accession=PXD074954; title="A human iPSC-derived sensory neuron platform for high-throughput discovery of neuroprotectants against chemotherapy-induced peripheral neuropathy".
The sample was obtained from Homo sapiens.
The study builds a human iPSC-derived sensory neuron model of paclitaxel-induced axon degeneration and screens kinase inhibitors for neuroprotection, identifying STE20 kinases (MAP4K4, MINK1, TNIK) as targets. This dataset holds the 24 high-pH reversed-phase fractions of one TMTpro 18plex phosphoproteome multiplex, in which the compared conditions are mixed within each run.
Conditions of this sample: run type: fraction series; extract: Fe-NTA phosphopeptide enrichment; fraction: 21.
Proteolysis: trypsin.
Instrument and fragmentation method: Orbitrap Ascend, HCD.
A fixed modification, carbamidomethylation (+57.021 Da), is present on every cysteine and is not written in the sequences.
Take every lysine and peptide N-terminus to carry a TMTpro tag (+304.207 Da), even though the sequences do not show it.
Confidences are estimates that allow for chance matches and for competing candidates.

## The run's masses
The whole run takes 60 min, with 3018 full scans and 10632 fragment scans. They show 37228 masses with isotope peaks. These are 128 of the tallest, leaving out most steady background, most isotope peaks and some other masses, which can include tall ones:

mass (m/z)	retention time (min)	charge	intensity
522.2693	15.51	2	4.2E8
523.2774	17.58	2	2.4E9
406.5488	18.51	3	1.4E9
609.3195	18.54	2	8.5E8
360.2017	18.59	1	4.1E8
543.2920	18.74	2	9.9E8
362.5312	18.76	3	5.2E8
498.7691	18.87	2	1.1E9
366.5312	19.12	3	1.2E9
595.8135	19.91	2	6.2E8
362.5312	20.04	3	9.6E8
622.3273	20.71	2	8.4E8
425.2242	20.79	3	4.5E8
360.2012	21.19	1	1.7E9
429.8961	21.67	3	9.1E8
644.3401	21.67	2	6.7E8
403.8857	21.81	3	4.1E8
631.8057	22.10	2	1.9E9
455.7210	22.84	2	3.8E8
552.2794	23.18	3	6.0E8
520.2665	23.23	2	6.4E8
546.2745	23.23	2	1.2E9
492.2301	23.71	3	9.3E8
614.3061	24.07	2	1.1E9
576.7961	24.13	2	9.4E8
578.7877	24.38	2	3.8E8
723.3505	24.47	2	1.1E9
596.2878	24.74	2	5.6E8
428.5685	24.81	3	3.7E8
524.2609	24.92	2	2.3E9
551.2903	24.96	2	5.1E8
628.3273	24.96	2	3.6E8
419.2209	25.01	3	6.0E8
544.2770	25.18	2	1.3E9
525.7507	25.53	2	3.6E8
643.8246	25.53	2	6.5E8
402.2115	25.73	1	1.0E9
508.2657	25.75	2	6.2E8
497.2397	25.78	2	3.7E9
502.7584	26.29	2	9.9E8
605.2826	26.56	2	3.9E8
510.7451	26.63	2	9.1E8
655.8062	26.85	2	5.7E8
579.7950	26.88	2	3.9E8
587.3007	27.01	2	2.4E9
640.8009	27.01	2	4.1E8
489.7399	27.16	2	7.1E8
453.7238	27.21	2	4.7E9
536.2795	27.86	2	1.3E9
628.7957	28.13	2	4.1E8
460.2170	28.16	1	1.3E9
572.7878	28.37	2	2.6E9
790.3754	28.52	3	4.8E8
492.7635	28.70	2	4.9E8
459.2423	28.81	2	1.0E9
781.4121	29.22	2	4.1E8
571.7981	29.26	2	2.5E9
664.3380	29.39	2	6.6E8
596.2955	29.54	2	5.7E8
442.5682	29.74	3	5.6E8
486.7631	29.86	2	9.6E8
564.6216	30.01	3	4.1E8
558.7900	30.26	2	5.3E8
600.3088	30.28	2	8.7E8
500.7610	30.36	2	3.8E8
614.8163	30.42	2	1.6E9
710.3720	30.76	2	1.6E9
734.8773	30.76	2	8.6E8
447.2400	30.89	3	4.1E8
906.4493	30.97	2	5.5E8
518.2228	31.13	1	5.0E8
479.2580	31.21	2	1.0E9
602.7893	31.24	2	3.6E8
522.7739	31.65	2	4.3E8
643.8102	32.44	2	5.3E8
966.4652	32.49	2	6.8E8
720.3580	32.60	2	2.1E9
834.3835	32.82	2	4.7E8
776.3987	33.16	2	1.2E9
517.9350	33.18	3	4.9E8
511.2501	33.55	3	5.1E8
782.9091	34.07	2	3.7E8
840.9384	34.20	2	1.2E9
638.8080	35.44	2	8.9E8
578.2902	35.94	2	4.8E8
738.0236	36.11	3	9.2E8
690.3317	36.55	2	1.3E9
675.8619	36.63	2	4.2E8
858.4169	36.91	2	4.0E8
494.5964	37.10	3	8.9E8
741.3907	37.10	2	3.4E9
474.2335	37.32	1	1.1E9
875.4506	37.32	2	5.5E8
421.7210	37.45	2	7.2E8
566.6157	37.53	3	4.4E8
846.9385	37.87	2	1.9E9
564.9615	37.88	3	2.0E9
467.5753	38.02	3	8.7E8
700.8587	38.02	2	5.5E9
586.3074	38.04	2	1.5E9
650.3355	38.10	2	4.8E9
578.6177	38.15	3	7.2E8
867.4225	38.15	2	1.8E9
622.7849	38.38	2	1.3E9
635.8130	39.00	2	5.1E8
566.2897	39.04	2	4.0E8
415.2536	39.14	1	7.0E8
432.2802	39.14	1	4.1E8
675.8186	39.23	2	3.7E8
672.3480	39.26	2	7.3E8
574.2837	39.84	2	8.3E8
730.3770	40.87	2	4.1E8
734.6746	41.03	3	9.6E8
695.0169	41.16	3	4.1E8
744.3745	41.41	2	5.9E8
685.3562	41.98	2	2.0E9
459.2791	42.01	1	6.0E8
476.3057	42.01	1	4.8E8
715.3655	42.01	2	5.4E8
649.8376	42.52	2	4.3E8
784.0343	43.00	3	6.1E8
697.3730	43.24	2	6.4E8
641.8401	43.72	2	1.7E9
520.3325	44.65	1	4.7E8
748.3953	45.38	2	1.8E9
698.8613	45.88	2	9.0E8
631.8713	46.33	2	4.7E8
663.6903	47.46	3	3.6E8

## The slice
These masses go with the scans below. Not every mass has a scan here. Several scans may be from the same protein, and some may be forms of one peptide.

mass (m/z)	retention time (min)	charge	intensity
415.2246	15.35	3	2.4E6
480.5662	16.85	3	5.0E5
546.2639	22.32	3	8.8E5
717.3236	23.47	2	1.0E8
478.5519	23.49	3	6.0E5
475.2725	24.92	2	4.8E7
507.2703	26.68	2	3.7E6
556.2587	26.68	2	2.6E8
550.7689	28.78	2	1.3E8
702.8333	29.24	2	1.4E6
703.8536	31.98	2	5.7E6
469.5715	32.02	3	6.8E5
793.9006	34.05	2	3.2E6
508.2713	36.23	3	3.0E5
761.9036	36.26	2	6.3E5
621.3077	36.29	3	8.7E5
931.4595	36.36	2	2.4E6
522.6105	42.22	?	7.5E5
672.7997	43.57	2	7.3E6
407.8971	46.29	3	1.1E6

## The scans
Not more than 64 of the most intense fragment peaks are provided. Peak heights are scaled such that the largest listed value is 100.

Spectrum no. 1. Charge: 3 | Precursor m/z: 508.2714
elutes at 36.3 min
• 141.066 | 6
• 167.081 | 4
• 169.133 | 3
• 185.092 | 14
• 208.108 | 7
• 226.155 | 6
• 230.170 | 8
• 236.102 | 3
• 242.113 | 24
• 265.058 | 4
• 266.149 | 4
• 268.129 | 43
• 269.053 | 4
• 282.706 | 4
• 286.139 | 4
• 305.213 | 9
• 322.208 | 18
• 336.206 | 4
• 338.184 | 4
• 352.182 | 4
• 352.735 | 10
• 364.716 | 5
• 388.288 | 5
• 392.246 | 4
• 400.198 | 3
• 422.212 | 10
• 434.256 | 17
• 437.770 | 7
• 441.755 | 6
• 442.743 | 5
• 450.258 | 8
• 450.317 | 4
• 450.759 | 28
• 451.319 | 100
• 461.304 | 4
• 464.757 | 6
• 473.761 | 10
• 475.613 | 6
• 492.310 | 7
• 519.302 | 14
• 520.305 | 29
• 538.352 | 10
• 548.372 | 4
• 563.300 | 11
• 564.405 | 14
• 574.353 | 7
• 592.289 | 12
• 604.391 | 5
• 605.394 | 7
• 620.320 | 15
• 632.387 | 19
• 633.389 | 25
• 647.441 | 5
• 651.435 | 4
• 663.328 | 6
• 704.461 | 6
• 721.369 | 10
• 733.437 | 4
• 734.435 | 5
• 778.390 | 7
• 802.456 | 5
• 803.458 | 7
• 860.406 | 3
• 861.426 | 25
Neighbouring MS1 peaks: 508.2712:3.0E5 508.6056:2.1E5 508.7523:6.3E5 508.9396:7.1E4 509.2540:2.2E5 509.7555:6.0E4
Peak identities: 282.706 -> y2++ | 305.213 -> intact tag | 352.735 -> y4-H3PO4++ | 434.256 -> b1 | 451.319 -> y1 | 475.613 -> parent-H3PO4+++ | 563.300 -> b2 | 564.405 -> y2 | 620.320 -> b3 | 647.441 -> y3-H3PO4 | 704.461 -> y4-H3PO4 | 721.369 -> b4 | 778.390 -> b5 | 861.426 -> b6-H3PO4
Peptide call: EEGTGT[Phospho]LK
Estimated probability: 0.99
Competing matches: none found

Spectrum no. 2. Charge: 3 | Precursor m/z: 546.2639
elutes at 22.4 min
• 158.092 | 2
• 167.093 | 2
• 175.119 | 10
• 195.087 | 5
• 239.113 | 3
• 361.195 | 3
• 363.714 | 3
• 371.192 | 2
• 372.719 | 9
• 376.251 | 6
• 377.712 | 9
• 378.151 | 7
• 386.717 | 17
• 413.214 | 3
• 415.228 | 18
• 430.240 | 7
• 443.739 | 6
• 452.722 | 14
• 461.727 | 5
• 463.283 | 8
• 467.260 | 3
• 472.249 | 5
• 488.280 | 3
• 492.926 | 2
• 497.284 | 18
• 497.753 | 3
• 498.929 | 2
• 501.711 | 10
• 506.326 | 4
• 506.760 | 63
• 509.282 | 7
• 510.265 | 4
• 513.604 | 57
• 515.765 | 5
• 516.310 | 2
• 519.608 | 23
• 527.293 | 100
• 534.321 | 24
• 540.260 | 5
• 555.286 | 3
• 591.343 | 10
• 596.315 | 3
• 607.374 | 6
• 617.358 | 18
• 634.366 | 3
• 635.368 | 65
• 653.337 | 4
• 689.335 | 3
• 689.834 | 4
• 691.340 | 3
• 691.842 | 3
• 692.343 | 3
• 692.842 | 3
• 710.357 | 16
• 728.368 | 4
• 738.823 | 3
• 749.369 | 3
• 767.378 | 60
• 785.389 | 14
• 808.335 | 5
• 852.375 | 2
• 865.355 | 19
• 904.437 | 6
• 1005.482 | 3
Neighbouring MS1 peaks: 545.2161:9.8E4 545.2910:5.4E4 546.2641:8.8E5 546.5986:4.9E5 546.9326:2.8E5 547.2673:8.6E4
Peak identities: 158.092 -> y1-NH3 | 167.093 -> internal HG-CO | 175.119 -> y1 | 195.087 -> internal HG | 239.113 -> internal TH | 376.251 -> b1 | 377.712 -> b5-H2O++ | 386.717 -> b5++ | 413.214 -> y4-NH3 | 415.228 -> b6++ | 430.240 -> y4 | 443.739 -> b7++ | 452.722 -> y10-H3PO4++ | 463.283 -> b2 | 472.249 -> b8++ | 501.711 -> y10++ | 506.326 -> a3 | 506.760 -> b9-H3PO4++ | 509.282 -> y5-H2O | 510.265 -> y5-NH3 | 513.604 -> parent-H3PO4+++ | 516.310 -> b3-H2O | 527.293 -> y5 | 534.321 -> b3 | 540.260 -> parent-H2O+++ | 555.286 -> b10-H3PO4++ | 596.315 -> y6-H3PO4 | 607.374 -> a4 | 617.358 -> b4-H2O | 635.368 -> b4 | 653.337 -> y7-H3PO4 | 710.357 -> y8-H3PO4 | 767.378 -> y9-H3PO4 | 808.335 -> y8 | 865.355 -> y9 | 904.437 -> y10-H3PO4 | 1005.482 -> y11-H3PO4
Peptide call: ASATHGGGS[Phospho]PPGTR
Estimated probability: 0.99
Competing matches: none found

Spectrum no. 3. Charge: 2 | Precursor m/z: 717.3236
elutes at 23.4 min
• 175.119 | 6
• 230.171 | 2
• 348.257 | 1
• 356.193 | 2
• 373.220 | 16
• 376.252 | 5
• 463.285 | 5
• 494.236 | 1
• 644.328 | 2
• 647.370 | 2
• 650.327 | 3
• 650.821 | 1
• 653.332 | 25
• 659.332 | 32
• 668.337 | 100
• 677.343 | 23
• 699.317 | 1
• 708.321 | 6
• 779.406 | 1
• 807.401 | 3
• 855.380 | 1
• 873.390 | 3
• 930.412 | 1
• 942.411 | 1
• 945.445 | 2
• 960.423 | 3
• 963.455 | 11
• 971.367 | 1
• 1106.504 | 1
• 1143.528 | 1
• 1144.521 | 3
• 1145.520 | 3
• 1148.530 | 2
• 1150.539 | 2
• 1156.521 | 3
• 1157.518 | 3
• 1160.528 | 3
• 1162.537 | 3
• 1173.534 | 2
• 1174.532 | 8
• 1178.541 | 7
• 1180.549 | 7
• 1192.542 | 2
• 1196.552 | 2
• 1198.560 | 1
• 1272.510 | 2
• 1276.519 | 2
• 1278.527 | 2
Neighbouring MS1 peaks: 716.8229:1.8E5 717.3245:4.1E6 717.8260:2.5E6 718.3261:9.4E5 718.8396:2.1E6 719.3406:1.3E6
Peak identities: 175.119 -> y1 | 348.257 -> a1 | 356.193 -> y3-NH3 | 373.220 -> y3 | 376.252 -> b1 | 463.285 -> b2 | 647.370 -> b4 | 668.337 -> parent-H3PO4++ | 708.321 -> parent-H2O++ | 779.406 -> a5 | 807.401 -> b5 | 873.390 -> y8-H3PO4 | 960.423 -> y9-H3PO4 | 963.455 -> b7-H3PO4 | 971.367 -> y8
Peptide call: ASPSCSS[Phospho]PTR
Estimated probability: 0.85
Competing matches: ASPSCS[Phospho]SPTR - 0.10
The peaks do not settle the modification site.

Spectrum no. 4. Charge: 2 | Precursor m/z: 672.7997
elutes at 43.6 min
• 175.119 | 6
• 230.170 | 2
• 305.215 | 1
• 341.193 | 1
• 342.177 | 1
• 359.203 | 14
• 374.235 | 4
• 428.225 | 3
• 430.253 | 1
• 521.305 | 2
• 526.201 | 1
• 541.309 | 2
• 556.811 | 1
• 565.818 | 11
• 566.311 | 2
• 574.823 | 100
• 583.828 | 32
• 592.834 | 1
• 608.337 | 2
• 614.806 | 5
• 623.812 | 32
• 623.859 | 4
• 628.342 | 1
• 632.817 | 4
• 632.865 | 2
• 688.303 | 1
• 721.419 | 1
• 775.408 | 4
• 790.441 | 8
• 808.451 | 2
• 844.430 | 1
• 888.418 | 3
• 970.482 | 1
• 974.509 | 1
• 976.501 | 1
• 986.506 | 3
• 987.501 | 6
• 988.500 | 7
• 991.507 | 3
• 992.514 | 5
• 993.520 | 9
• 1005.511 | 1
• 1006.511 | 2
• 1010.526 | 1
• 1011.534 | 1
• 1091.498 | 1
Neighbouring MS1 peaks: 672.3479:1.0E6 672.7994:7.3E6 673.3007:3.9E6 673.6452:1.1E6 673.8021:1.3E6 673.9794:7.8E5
Peak identities: 175.119 -> y1 | 305.215 -> intact tag | 341.193 -> y3-H2O | 342.177 -> y3-NH3 | 359.203 -> y3 | 428.225 -> y4-H3PO4 | 521.305 -> b2-H3PO4 | 526.201 -> y4 | 541.309 -> y5-H3PO4 | 608.337 -> b3-H3PO4 | 623.812 -> parent-H3PO4++ | 628.342 -> y6-H3PO4 | 688.303 -> b3-H2O | 721.419 -> b4-H3PO4 | 775.408 -> y7-H3PO4 | 888.418 -> b5-H3PO4
Peptide call: S[Phospho]FSIS[Phospho]PSR
Estimated probability: 0.98
Competing matches: none found

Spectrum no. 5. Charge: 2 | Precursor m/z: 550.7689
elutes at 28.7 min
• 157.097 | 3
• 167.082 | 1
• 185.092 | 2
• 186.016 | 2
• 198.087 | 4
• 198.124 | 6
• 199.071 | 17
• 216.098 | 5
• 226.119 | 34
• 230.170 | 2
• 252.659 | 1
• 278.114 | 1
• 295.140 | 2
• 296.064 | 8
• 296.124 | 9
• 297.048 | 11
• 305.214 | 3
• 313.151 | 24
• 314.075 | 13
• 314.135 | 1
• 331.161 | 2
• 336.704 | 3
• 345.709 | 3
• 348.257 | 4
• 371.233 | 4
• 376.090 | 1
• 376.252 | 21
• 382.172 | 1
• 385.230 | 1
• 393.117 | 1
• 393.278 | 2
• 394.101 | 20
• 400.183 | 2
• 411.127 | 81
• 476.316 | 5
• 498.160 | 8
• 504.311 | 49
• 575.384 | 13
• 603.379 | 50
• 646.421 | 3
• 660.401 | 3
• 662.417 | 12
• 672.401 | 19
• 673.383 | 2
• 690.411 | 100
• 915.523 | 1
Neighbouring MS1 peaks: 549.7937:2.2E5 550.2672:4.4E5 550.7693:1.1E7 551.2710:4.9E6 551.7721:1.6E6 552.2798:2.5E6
Peak identities: 157.097 -> internal SP-CO | 167.082 -> internal SP-H2O | 185.092 -> internal SP | 186.016 -> y1 | 198.124 -> internal PQ-CO | 216.098 -> y2-H3PO4 | 226.119 -> internal PQ | 296.064 -> y2-H2O | 297.048 -> y2-NH3 | 305.214 -> intact tag | 313.151 -> y3-H3PO4 | 314.075 -> y2 | 348.257 -> a1 | 376.252 -> b1 | 393.117 -> y3-H2O | 394.101 -> y3-NH3 | 400.183 -> y4-H3PO4 | 411.127 -> y3 | 476.316 -> a2 | 498.160 -> y4 | 504.311 -> b2 | 575.384 -> a3 | 603.379 -> b3 | 662.417 -> a4 | 672.401 -> b4-H2O | 673.383 -> b4-NH3 | 690.411 -> b4 | 915.523 -> b6
Peptide call: AQVSPQS[Phospho]
Estimated probability: 0.99
Competing matches: none found

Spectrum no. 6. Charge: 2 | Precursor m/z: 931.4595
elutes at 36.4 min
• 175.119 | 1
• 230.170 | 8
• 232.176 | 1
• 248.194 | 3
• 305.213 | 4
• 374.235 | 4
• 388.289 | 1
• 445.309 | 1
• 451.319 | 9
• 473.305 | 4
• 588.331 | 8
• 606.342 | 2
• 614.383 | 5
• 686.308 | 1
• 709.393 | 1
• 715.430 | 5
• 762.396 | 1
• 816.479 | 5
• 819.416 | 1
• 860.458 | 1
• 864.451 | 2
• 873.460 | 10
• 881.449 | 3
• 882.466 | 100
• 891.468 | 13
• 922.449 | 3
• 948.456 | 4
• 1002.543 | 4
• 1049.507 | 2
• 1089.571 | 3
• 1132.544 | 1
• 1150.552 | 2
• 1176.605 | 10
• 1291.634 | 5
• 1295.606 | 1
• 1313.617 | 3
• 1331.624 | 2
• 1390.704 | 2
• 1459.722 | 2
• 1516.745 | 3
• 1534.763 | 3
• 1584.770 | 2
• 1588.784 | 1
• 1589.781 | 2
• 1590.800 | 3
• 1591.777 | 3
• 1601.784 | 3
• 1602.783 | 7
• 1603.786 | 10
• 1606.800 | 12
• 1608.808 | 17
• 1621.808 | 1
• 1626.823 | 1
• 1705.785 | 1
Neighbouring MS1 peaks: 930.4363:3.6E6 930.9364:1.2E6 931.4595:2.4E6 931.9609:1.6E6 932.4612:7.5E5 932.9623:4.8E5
Peak identities: 305.213 -> intact tag | 451.319 -> y1 | 473.305 -> b2-H3PO4 | 588.331 -> b3-H3PO4 | 614.383 -> y2 | 686.308 -> b3 | 715.430 -> y3 | 762.396 -> b5-H3PO4 | 816.479 -> y4 | 819.416 -> b6-H3PO4 | 882.466 -> parent-H3PO4++ | 922.449 -> parent-H2O++ | 948.456 -> b7-H3PO4 | 1002.543 -> y6 | 1049.507 -> b8-H3PO4 | 1089.571 -> y7 | 1150.552 -> b9-H3PO4 | 1176.605 -> y8 | 1291.634 -> y9 | 1313.617 -> b10-H3PO4 | 1390.704 -> y10
Peptide call: S[Phospho]VDSSGETTYK
Estimated probability: 0.99
Competing matches: none found

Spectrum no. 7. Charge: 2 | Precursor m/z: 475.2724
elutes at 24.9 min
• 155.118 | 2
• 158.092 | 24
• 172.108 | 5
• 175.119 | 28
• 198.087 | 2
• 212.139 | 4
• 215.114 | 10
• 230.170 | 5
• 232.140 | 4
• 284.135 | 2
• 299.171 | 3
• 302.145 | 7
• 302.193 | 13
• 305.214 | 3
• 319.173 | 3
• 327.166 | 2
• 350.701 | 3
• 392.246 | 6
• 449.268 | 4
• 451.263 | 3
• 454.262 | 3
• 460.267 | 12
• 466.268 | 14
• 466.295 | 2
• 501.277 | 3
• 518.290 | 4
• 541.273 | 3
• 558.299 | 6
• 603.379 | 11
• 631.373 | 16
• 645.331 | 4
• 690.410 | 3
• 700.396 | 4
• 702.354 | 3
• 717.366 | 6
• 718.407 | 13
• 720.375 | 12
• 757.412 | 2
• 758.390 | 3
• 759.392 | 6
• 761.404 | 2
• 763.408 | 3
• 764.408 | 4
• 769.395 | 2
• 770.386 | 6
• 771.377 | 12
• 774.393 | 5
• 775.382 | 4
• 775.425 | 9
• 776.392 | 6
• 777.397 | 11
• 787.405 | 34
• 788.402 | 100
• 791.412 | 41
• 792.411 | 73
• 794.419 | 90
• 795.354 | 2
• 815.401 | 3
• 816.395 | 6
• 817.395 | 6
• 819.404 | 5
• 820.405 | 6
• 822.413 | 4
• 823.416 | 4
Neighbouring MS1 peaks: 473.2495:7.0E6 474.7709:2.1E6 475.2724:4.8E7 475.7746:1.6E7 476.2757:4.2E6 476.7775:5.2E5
Peak identities: 158.092 -> y1-NH3 | 175.119 -> y1 | 215.114 -> y2-NH3 | 232.140 -> y2 | 302.145 -> y3-NH3 | 305.214 -> intact tag | 319.173 -> y3 | 327.166 -> internal GS[Dehydrated]LS | 392.246 -> b1 | 449.268 -> b2 | 466.268 -> parent-H2O++ | 501.277 -> y5 | 518.290 -> b3 | 541.273 -> y6-NH3 | 558.299 -> y6 | 603.379 -> a4 | 631.373 -> b4 | 690.410 -> a5 | 700.396 -> b5-H2O | 718.407 -> b5 | 757.412 -> b6-H2O | 775.425 -> b6
Peptide call: SGS[Dehydrated]LSGR
Estimated probability: 0.85
Competing matches: none found

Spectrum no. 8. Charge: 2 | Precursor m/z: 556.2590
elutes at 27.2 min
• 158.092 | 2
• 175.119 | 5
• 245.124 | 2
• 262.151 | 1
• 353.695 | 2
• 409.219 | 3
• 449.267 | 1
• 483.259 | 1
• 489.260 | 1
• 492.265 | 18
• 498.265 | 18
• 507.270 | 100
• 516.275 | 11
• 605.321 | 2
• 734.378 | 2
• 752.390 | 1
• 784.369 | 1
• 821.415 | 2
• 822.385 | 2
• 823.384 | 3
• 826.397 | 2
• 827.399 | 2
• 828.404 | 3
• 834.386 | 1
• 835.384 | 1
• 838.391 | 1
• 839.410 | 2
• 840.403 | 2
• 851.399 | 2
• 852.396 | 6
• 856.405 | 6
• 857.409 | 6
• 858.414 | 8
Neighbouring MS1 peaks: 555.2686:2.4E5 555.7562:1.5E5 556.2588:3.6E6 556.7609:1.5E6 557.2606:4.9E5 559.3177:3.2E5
Peak identities: 158.092 -> y1-NH3 | 175.119 -> y1 | 245.124 -> y2-NH3 | 262.151 -> y2 | 409.219 -> y3 | 449.267 -> b2 | 507.270 -> parent-H3PO4++ | 605.321 -> b4-H3PO4 | 752.390 -> b5-H3PO4 | 839.410 -> b6-H3PO4
Peptide call: SGS[Phospho]SFSR
Estimated probability: 0.50
Competing matches: SGSS[Phospho]FSR - 0.45
The peaks do not settle the modification site.

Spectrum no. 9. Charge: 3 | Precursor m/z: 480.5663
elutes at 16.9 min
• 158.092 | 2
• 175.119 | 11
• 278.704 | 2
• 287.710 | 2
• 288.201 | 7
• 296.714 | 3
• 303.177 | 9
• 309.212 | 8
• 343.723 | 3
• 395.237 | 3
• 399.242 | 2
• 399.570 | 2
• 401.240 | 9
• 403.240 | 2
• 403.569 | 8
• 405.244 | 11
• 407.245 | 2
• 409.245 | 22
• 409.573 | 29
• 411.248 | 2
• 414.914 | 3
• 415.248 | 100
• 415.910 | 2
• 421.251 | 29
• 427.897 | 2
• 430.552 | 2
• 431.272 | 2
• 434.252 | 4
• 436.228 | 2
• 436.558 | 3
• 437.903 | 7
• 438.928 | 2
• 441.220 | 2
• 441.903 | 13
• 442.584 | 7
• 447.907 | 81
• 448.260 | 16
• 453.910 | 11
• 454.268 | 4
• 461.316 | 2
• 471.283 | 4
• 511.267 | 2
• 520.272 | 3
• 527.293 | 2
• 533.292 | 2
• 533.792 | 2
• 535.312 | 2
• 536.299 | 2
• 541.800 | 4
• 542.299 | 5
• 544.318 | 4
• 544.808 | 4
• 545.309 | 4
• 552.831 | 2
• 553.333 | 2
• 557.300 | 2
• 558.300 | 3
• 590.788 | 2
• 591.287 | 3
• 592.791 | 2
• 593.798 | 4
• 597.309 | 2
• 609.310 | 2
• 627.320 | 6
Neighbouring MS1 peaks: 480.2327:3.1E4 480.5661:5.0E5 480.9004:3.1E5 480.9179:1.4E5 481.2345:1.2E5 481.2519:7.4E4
Peak identities: 158.092 -> y1-NH3 | 175.119 -> y1 | 303.177 -> y2 | 309.212 -> b2++ | 343.723 -> b3-H3PO4++ | 447.907 -> parent-H3PO4+++ | 461.316 -> b1 | 520.272 -> b6-H3PO4++ | 558.300 -> y5-H3PO4
Peptide call: RRS[Phospho]VSS[Phospho]QR
Estimated probability: 0.75
Competing matches: RRS[Phospho]VS[Phospho]SQR - 0.20
The peaks do not settle the modification site.

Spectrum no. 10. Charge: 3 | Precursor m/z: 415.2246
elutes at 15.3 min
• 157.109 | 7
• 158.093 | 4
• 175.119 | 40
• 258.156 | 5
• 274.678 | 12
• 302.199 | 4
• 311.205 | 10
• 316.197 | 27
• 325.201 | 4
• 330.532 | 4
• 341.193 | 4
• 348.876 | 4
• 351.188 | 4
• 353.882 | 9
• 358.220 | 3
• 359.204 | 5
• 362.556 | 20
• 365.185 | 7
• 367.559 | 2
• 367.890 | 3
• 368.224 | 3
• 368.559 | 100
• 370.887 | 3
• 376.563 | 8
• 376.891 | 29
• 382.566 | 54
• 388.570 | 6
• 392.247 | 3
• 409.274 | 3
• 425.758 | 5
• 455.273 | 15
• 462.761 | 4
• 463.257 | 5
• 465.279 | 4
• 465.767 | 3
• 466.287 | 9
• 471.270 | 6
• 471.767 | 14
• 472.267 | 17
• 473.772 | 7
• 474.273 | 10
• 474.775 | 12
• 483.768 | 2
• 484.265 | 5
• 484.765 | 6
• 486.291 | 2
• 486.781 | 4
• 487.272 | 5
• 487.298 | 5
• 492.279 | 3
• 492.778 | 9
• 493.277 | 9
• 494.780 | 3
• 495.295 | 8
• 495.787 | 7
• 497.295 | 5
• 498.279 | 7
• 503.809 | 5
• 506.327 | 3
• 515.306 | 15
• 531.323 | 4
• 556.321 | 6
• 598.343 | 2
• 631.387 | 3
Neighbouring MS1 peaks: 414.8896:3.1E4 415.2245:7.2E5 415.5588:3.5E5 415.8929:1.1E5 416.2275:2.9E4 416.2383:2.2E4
Peak identities: 157.109 -> y1-H2O | 158.093 -> y1-NH3 | 175.119 -> y1 | 258.156 -> y4++ | 274.678 -> b2++ | 316.197 -> b3-H3PO4++ | 341.193 -> internal PSR | 365.185 -> b3++ | 382.566 -> parent-H3PO4+++ | 392.247 -> b1 | 486.291 -> b6-H3PO4++ | 497.295 -> y4-H2O | 498.279 -> y4-NH3 | 515.306 -> y4 | 531.323 -> b2-NH3 | 598.343 -> y5-H3PO4 | 631.387 -> b3-H3PO4
Peptide call: SRT[Phospho]PSRR
Estimated probability: 0.50
Competing matches: none found

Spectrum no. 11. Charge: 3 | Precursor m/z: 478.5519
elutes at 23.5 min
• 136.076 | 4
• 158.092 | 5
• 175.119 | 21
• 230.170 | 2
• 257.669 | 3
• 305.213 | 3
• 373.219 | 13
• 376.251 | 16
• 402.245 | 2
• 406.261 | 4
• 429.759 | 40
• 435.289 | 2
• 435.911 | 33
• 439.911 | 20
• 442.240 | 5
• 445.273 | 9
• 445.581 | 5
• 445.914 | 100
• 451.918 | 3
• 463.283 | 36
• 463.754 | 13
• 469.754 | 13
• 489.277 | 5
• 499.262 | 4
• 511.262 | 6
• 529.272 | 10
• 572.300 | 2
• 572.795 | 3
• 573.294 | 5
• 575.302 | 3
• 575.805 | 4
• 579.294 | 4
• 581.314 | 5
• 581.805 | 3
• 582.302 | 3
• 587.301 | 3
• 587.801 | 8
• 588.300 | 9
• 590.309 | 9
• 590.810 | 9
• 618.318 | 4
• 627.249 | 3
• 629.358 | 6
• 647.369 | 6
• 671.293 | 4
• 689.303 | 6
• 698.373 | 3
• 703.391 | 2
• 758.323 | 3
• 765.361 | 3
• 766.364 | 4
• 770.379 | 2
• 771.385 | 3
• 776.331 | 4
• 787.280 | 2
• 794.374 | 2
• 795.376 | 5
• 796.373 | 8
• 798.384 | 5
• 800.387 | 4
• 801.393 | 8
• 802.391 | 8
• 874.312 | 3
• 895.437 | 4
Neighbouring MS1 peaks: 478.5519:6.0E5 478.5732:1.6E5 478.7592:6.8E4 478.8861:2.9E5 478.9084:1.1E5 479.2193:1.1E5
The same neutral mass as scan 3, in a different charge state and at about the same time. The peaks in common include that scan's b1, b2, b4, y1 and y3.
Peak identities: 158.092 -> y1-NH3 | 175.119 -> y1 | 305.213 -> intact tag | 373.219 -> y3 | 376.251 -> b1 | 435.289 -> a2 | 442.240 -> y4-H3PO4 | 445.273 -> b2-H2O | 463.283 -> b2 | 529.272 -> y5-H3PO4 | 627.249 -> y5 | 629.358 -> b4-H2O | 647.369 -> b4 | 689.303 -> y6-H3PO4 | 776.331 -> y7-H3PO4 | 787.280 -> y6 | 874.312 -> y7
Peptide call: ASPSCSS[Phospho]PTR
Estimated probability: 0.95
Competing matches: ASPSCS[Phospho]SPTR - 0.05
The peaks do not settle the modification site.

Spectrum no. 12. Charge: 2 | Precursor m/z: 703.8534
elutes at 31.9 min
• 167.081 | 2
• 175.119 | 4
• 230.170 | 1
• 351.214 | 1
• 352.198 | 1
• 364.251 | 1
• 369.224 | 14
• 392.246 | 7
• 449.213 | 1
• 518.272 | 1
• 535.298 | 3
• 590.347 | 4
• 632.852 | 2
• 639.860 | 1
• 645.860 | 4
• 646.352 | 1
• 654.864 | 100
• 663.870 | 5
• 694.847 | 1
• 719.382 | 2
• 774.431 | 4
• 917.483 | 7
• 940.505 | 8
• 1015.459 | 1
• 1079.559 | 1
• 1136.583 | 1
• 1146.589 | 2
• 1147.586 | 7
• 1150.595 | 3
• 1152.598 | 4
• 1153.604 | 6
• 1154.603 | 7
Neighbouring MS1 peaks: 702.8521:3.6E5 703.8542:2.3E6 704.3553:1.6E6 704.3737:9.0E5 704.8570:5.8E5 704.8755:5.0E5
Peak identities: 175.119 -> y1 | 351.214 -> y3-H2O | 352.198 -> y3-NH3 | 364.251 -> a1 | 369.224 -> y3 | 392.246 -> b1 | 535.298 -> y5-H3PO4 | 590.347 -> b3 | 654.864 -> parent-H3PO4++ | 694.847 -> parent-H2O++ | 719.382 -> y7-H3PO4 | 774.431 -> b5 | 917.483 -> y9-H3PO4 | 940.505 -> b7-H3PO4 | 1015.459 -> y9
Peptide call: SPTPSPS[Phospho]PPR
Estimated probability: 0.99
Competing matches: none found

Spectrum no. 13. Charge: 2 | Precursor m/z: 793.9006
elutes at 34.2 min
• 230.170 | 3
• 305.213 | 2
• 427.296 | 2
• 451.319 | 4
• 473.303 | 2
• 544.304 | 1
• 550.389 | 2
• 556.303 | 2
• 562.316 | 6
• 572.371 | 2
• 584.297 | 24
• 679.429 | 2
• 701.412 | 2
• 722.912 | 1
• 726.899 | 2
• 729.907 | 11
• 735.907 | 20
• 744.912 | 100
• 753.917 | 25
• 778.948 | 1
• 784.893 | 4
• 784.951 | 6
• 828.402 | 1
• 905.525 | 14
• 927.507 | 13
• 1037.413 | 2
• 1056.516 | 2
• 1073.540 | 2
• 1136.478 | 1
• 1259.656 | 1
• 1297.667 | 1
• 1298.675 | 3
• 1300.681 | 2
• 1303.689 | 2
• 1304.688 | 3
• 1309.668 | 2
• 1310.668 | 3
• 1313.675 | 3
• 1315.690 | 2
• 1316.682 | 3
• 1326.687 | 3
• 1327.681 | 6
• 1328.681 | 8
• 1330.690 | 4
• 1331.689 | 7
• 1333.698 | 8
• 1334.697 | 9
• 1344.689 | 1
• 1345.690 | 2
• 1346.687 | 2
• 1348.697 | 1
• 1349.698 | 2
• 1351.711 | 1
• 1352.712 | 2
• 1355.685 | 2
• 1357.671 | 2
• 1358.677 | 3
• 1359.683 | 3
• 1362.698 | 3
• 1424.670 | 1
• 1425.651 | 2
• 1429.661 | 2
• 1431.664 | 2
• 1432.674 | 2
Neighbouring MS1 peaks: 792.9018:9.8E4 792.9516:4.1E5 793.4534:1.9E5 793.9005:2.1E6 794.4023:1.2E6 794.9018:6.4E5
Peak identities: 305.213 -> intact tag | 451.319 -> y1 | 550.389 -> y2 | 679.429 -> y3 | 744.912 -> parent-H3PO4++ | 784.893 -> parent-H2O++ | 1037.413 -> b6 | 1136.478 -> b7
Peptide call: SY[Phospho]DTGEVK
Estimated probability: 0.60
Competing matches: SYDT[Phospho]GEVK - 0.20; S[Phospho]YDTGEVK - 0.10
The peaks do not settle the modification site.

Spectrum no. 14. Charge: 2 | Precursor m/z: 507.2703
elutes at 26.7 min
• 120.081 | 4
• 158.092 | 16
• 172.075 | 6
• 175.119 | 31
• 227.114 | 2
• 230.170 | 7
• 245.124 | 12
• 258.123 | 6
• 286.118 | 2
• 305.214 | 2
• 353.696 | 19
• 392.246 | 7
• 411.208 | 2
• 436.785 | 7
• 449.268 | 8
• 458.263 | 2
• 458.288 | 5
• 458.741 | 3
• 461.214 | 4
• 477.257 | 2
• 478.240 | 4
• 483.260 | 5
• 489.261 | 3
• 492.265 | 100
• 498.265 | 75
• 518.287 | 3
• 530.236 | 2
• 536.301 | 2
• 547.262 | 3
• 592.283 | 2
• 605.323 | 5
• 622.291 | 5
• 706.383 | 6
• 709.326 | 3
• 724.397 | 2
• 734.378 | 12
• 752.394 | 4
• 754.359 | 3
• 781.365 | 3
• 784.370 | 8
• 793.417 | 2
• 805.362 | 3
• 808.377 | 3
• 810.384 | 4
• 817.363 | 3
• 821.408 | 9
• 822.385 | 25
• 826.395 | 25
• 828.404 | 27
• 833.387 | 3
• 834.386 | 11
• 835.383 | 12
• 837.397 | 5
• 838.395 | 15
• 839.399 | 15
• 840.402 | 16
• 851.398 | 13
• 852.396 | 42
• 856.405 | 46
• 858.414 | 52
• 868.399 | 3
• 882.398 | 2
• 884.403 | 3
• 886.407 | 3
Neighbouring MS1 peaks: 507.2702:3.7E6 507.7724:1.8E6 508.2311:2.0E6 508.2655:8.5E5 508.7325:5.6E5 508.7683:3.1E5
Peak identities: 120.081 -> imm F | 158.092 -> y1-NH3 | 175.119 -> y1 | 245.124 -> y2-NH3 | 305.214 -> intact tag | 392.246 -> b1 | 449.268 -> b2 | 461.214 -> y4-NH3 | 478.240 -> y4 | 498.265 -> parent-H2O++ | 518.287 -> b3-H2O | 536.301 -> b3 | 547.262 -> y5-H2O | 605.323 -> b4 | 622.291 -> y6 | 724.397 -> a5 | 734.378 -> b5-H2O | 752.394 -> b5 | 821.408 -> b6-H2O
Peptide call: SGSS[Dehydrated]FSR
Estimated probability: 0.85
Competing matches: none found

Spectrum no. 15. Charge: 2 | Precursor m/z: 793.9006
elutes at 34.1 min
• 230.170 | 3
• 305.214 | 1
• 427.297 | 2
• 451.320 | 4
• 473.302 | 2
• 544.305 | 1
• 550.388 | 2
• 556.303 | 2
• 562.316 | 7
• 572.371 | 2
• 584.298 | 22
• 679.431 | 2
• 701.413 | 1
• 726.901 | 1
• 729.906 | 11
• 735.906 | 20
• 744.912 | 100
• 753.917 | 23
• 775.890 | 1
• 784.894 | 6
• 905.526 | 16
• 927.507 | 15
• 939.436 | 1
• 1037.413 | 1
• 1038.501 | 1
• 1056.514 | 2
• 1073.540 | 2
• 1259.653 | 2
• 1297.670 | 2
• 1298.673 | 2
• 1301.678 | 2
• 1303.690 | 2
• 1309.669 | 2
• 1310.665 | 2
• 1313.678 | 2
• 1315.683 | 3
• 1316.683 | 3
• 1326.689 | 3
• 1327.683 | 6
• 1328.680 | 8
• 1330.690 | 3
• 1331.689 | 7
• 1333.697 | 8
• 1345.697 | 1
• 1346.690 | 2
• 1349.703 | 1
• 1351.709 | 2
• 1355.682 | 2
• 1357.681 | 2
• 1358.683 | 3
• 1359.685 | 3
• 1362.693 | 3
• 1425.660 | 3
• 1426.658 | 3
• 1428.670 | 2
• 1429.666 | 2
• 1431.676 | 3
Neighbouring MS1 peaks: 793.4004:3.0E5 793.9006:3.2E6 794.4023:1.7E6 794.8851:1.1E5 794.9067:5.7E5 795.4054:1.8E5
Peak identities: 305.214 -> intact tag | 451.320 -> y1 | 550.388 -> y2 | 679.431 -> y3 | 744.912 -> parent-H3PO4++ | 784.894 -> parent-H2O++ | 939.436 -> b6-H3PO4 | 1037.413 -> b6 | 1038.501 -> b7-H3PO4
Peptide call: SYDT[Phospho]GEVK
Estimated probability: 0.55
Competing matches: S[Phospho]YDTGEVK - 0.35
The peaks do not settle the modification site.

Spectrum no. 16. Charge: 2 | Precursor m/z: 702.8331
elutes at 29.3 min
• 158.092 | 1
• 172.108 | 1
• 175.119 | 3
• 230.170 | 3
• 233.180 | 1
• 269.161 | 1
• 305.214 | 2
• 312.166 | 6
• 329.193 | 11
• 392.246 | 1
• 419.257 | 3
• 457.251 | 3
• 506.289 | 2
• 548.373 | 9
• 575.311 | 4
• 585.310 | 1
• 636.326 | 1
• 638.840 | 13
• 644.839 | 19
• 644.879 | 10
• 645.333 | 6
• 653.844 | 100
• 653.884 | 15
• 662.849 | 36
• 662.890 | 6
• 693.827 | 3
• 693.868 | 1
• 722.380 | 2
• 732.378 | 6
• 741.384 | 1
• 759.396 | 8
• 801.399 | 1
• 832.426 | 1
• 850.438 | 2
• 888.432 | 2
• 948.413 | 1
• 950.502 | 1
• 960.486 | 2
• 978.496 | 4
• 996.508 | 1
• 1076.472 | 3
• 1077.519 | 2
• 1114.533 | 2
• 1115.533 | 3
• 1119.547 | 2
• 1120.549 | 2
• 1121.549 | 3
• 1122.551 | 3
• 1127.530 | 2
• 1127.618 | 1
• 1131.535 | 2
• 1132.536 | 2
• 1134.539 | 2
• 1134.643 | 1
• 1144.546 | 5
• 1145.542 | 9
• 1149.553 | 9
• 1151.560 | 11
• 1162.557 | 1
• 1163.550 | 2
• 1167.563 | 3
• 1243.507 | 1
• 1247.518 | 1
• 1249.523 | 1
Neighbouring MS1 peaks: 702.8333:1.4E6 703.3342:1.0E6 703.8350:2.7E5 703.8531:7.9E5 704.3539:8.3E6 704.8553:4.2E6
Peak identities: 158.092 -> y1-NH3 | 175.119 -> y1 | 305.214 -> intact tag | 312.166 -> y3-NH3 | 329.193 -> y3 | 419.257 -> b1 | 457.251 -> y4 | 506.289 -> b2 | 575.311 -> b3-H3PO4 | 585.310 -> y5 | 653.844 -> parent-H3PO4++ | 693.827 -> parent-H2O++ | 722.380 -> b4-H3PO4 | 732.378 -> y6 | 801.399 -> y7-H3PO4 | 850.438 -> b5-H3PO4 | 888.432 -> y8-H3PO4 | 948.413 -> b5 | 978.496 -> b6-H3PO4 | 1076.472 -> b6
Peptide call: NSS[Phospho]FQQPGR
Estimated probability: 0.98
Competing matches: none found

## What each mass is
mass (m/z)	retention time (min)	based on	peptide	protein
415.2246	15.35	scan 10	SRT[Phospho]PSRR (only a guess)	SON, if the peptide is right
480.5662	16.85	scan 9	RRS[Phospho]VSS[Phospho]QR (site uncertain)	BCLAF1
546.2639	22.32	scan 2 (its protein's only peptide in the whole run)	ASATHGGGS[Phospho]PPGTR	BAG6 (rests on one peptide)
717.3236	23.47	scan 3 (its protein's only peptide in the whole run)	ASPSCSS[Phospho]PTR (site uncertain)	NOPCHAP1 (rests on one peptide)
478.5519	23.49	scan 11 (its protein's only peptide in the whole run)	ASPSCSS[Phospho]PTR (site uncertain)	NOPCHAP1 (rests on one peptide)
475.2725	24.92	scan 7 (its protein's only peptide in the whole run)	SGS[Dehydrated]LSGR	PKN1 (rests on one peptide)
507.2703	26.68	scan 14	SGSS[Dehydrated]FSR	PIP5K1A
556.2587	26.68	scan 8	SGS[Phospho]SFSR (site uncertain)	PIP5K1A
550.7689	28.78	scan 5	AQVSPQS[Phospho]	SRRM1
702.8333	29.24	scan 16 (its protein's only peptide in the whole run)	NSS[Phospho]FQQPGR	MAPRE2 (rests on one peptide)
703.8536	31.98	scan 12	SPTPSPS[Phospho]PPR	SRRM1
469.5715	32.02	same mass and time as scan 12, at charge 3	SPTPSPS[Phospho]PPR	SRRM1
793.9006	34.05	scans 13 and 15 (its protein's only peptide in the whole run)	SY[Phospho]DTGEVK (site uncertain)	TTN (rests on one peptide)
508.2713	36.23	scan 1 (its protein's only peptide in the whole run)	EEGTGT[Phospho]LK	TLN2 (rests on one peptide)
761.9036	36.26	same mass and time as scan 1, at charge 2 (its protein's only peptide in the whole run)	EEGTGT[Phospho]LK	TLN2 (rests on one peptide)
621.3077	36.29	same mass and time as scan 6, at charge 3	S[Phospho]VDSSGETTYK	PIP5K1A
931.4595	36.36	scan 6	S[Phospho]VDSSGETTYK	PIP5K1A
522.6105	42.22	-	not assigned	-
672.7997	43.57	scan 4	S[Phospho]FSIS[Phospho]PSR	SON
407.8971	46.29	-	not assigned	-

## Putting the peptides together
- Scans 5 and 12: 2 peptides of Serine/arginine repetitive matrix protein 1 (SRRM1, Q8IYB3). These scans cover residues 791-800 and 898-904 of its 904 residues.
- Scans 6, 8 and 14: 2 peptides of Phosphatidylinositol 4-phosphate 5-kinase type-1 alpha (PIP5K1A, Q99755). These scans cover residues 68-78 and 465-471 of its 562 residues.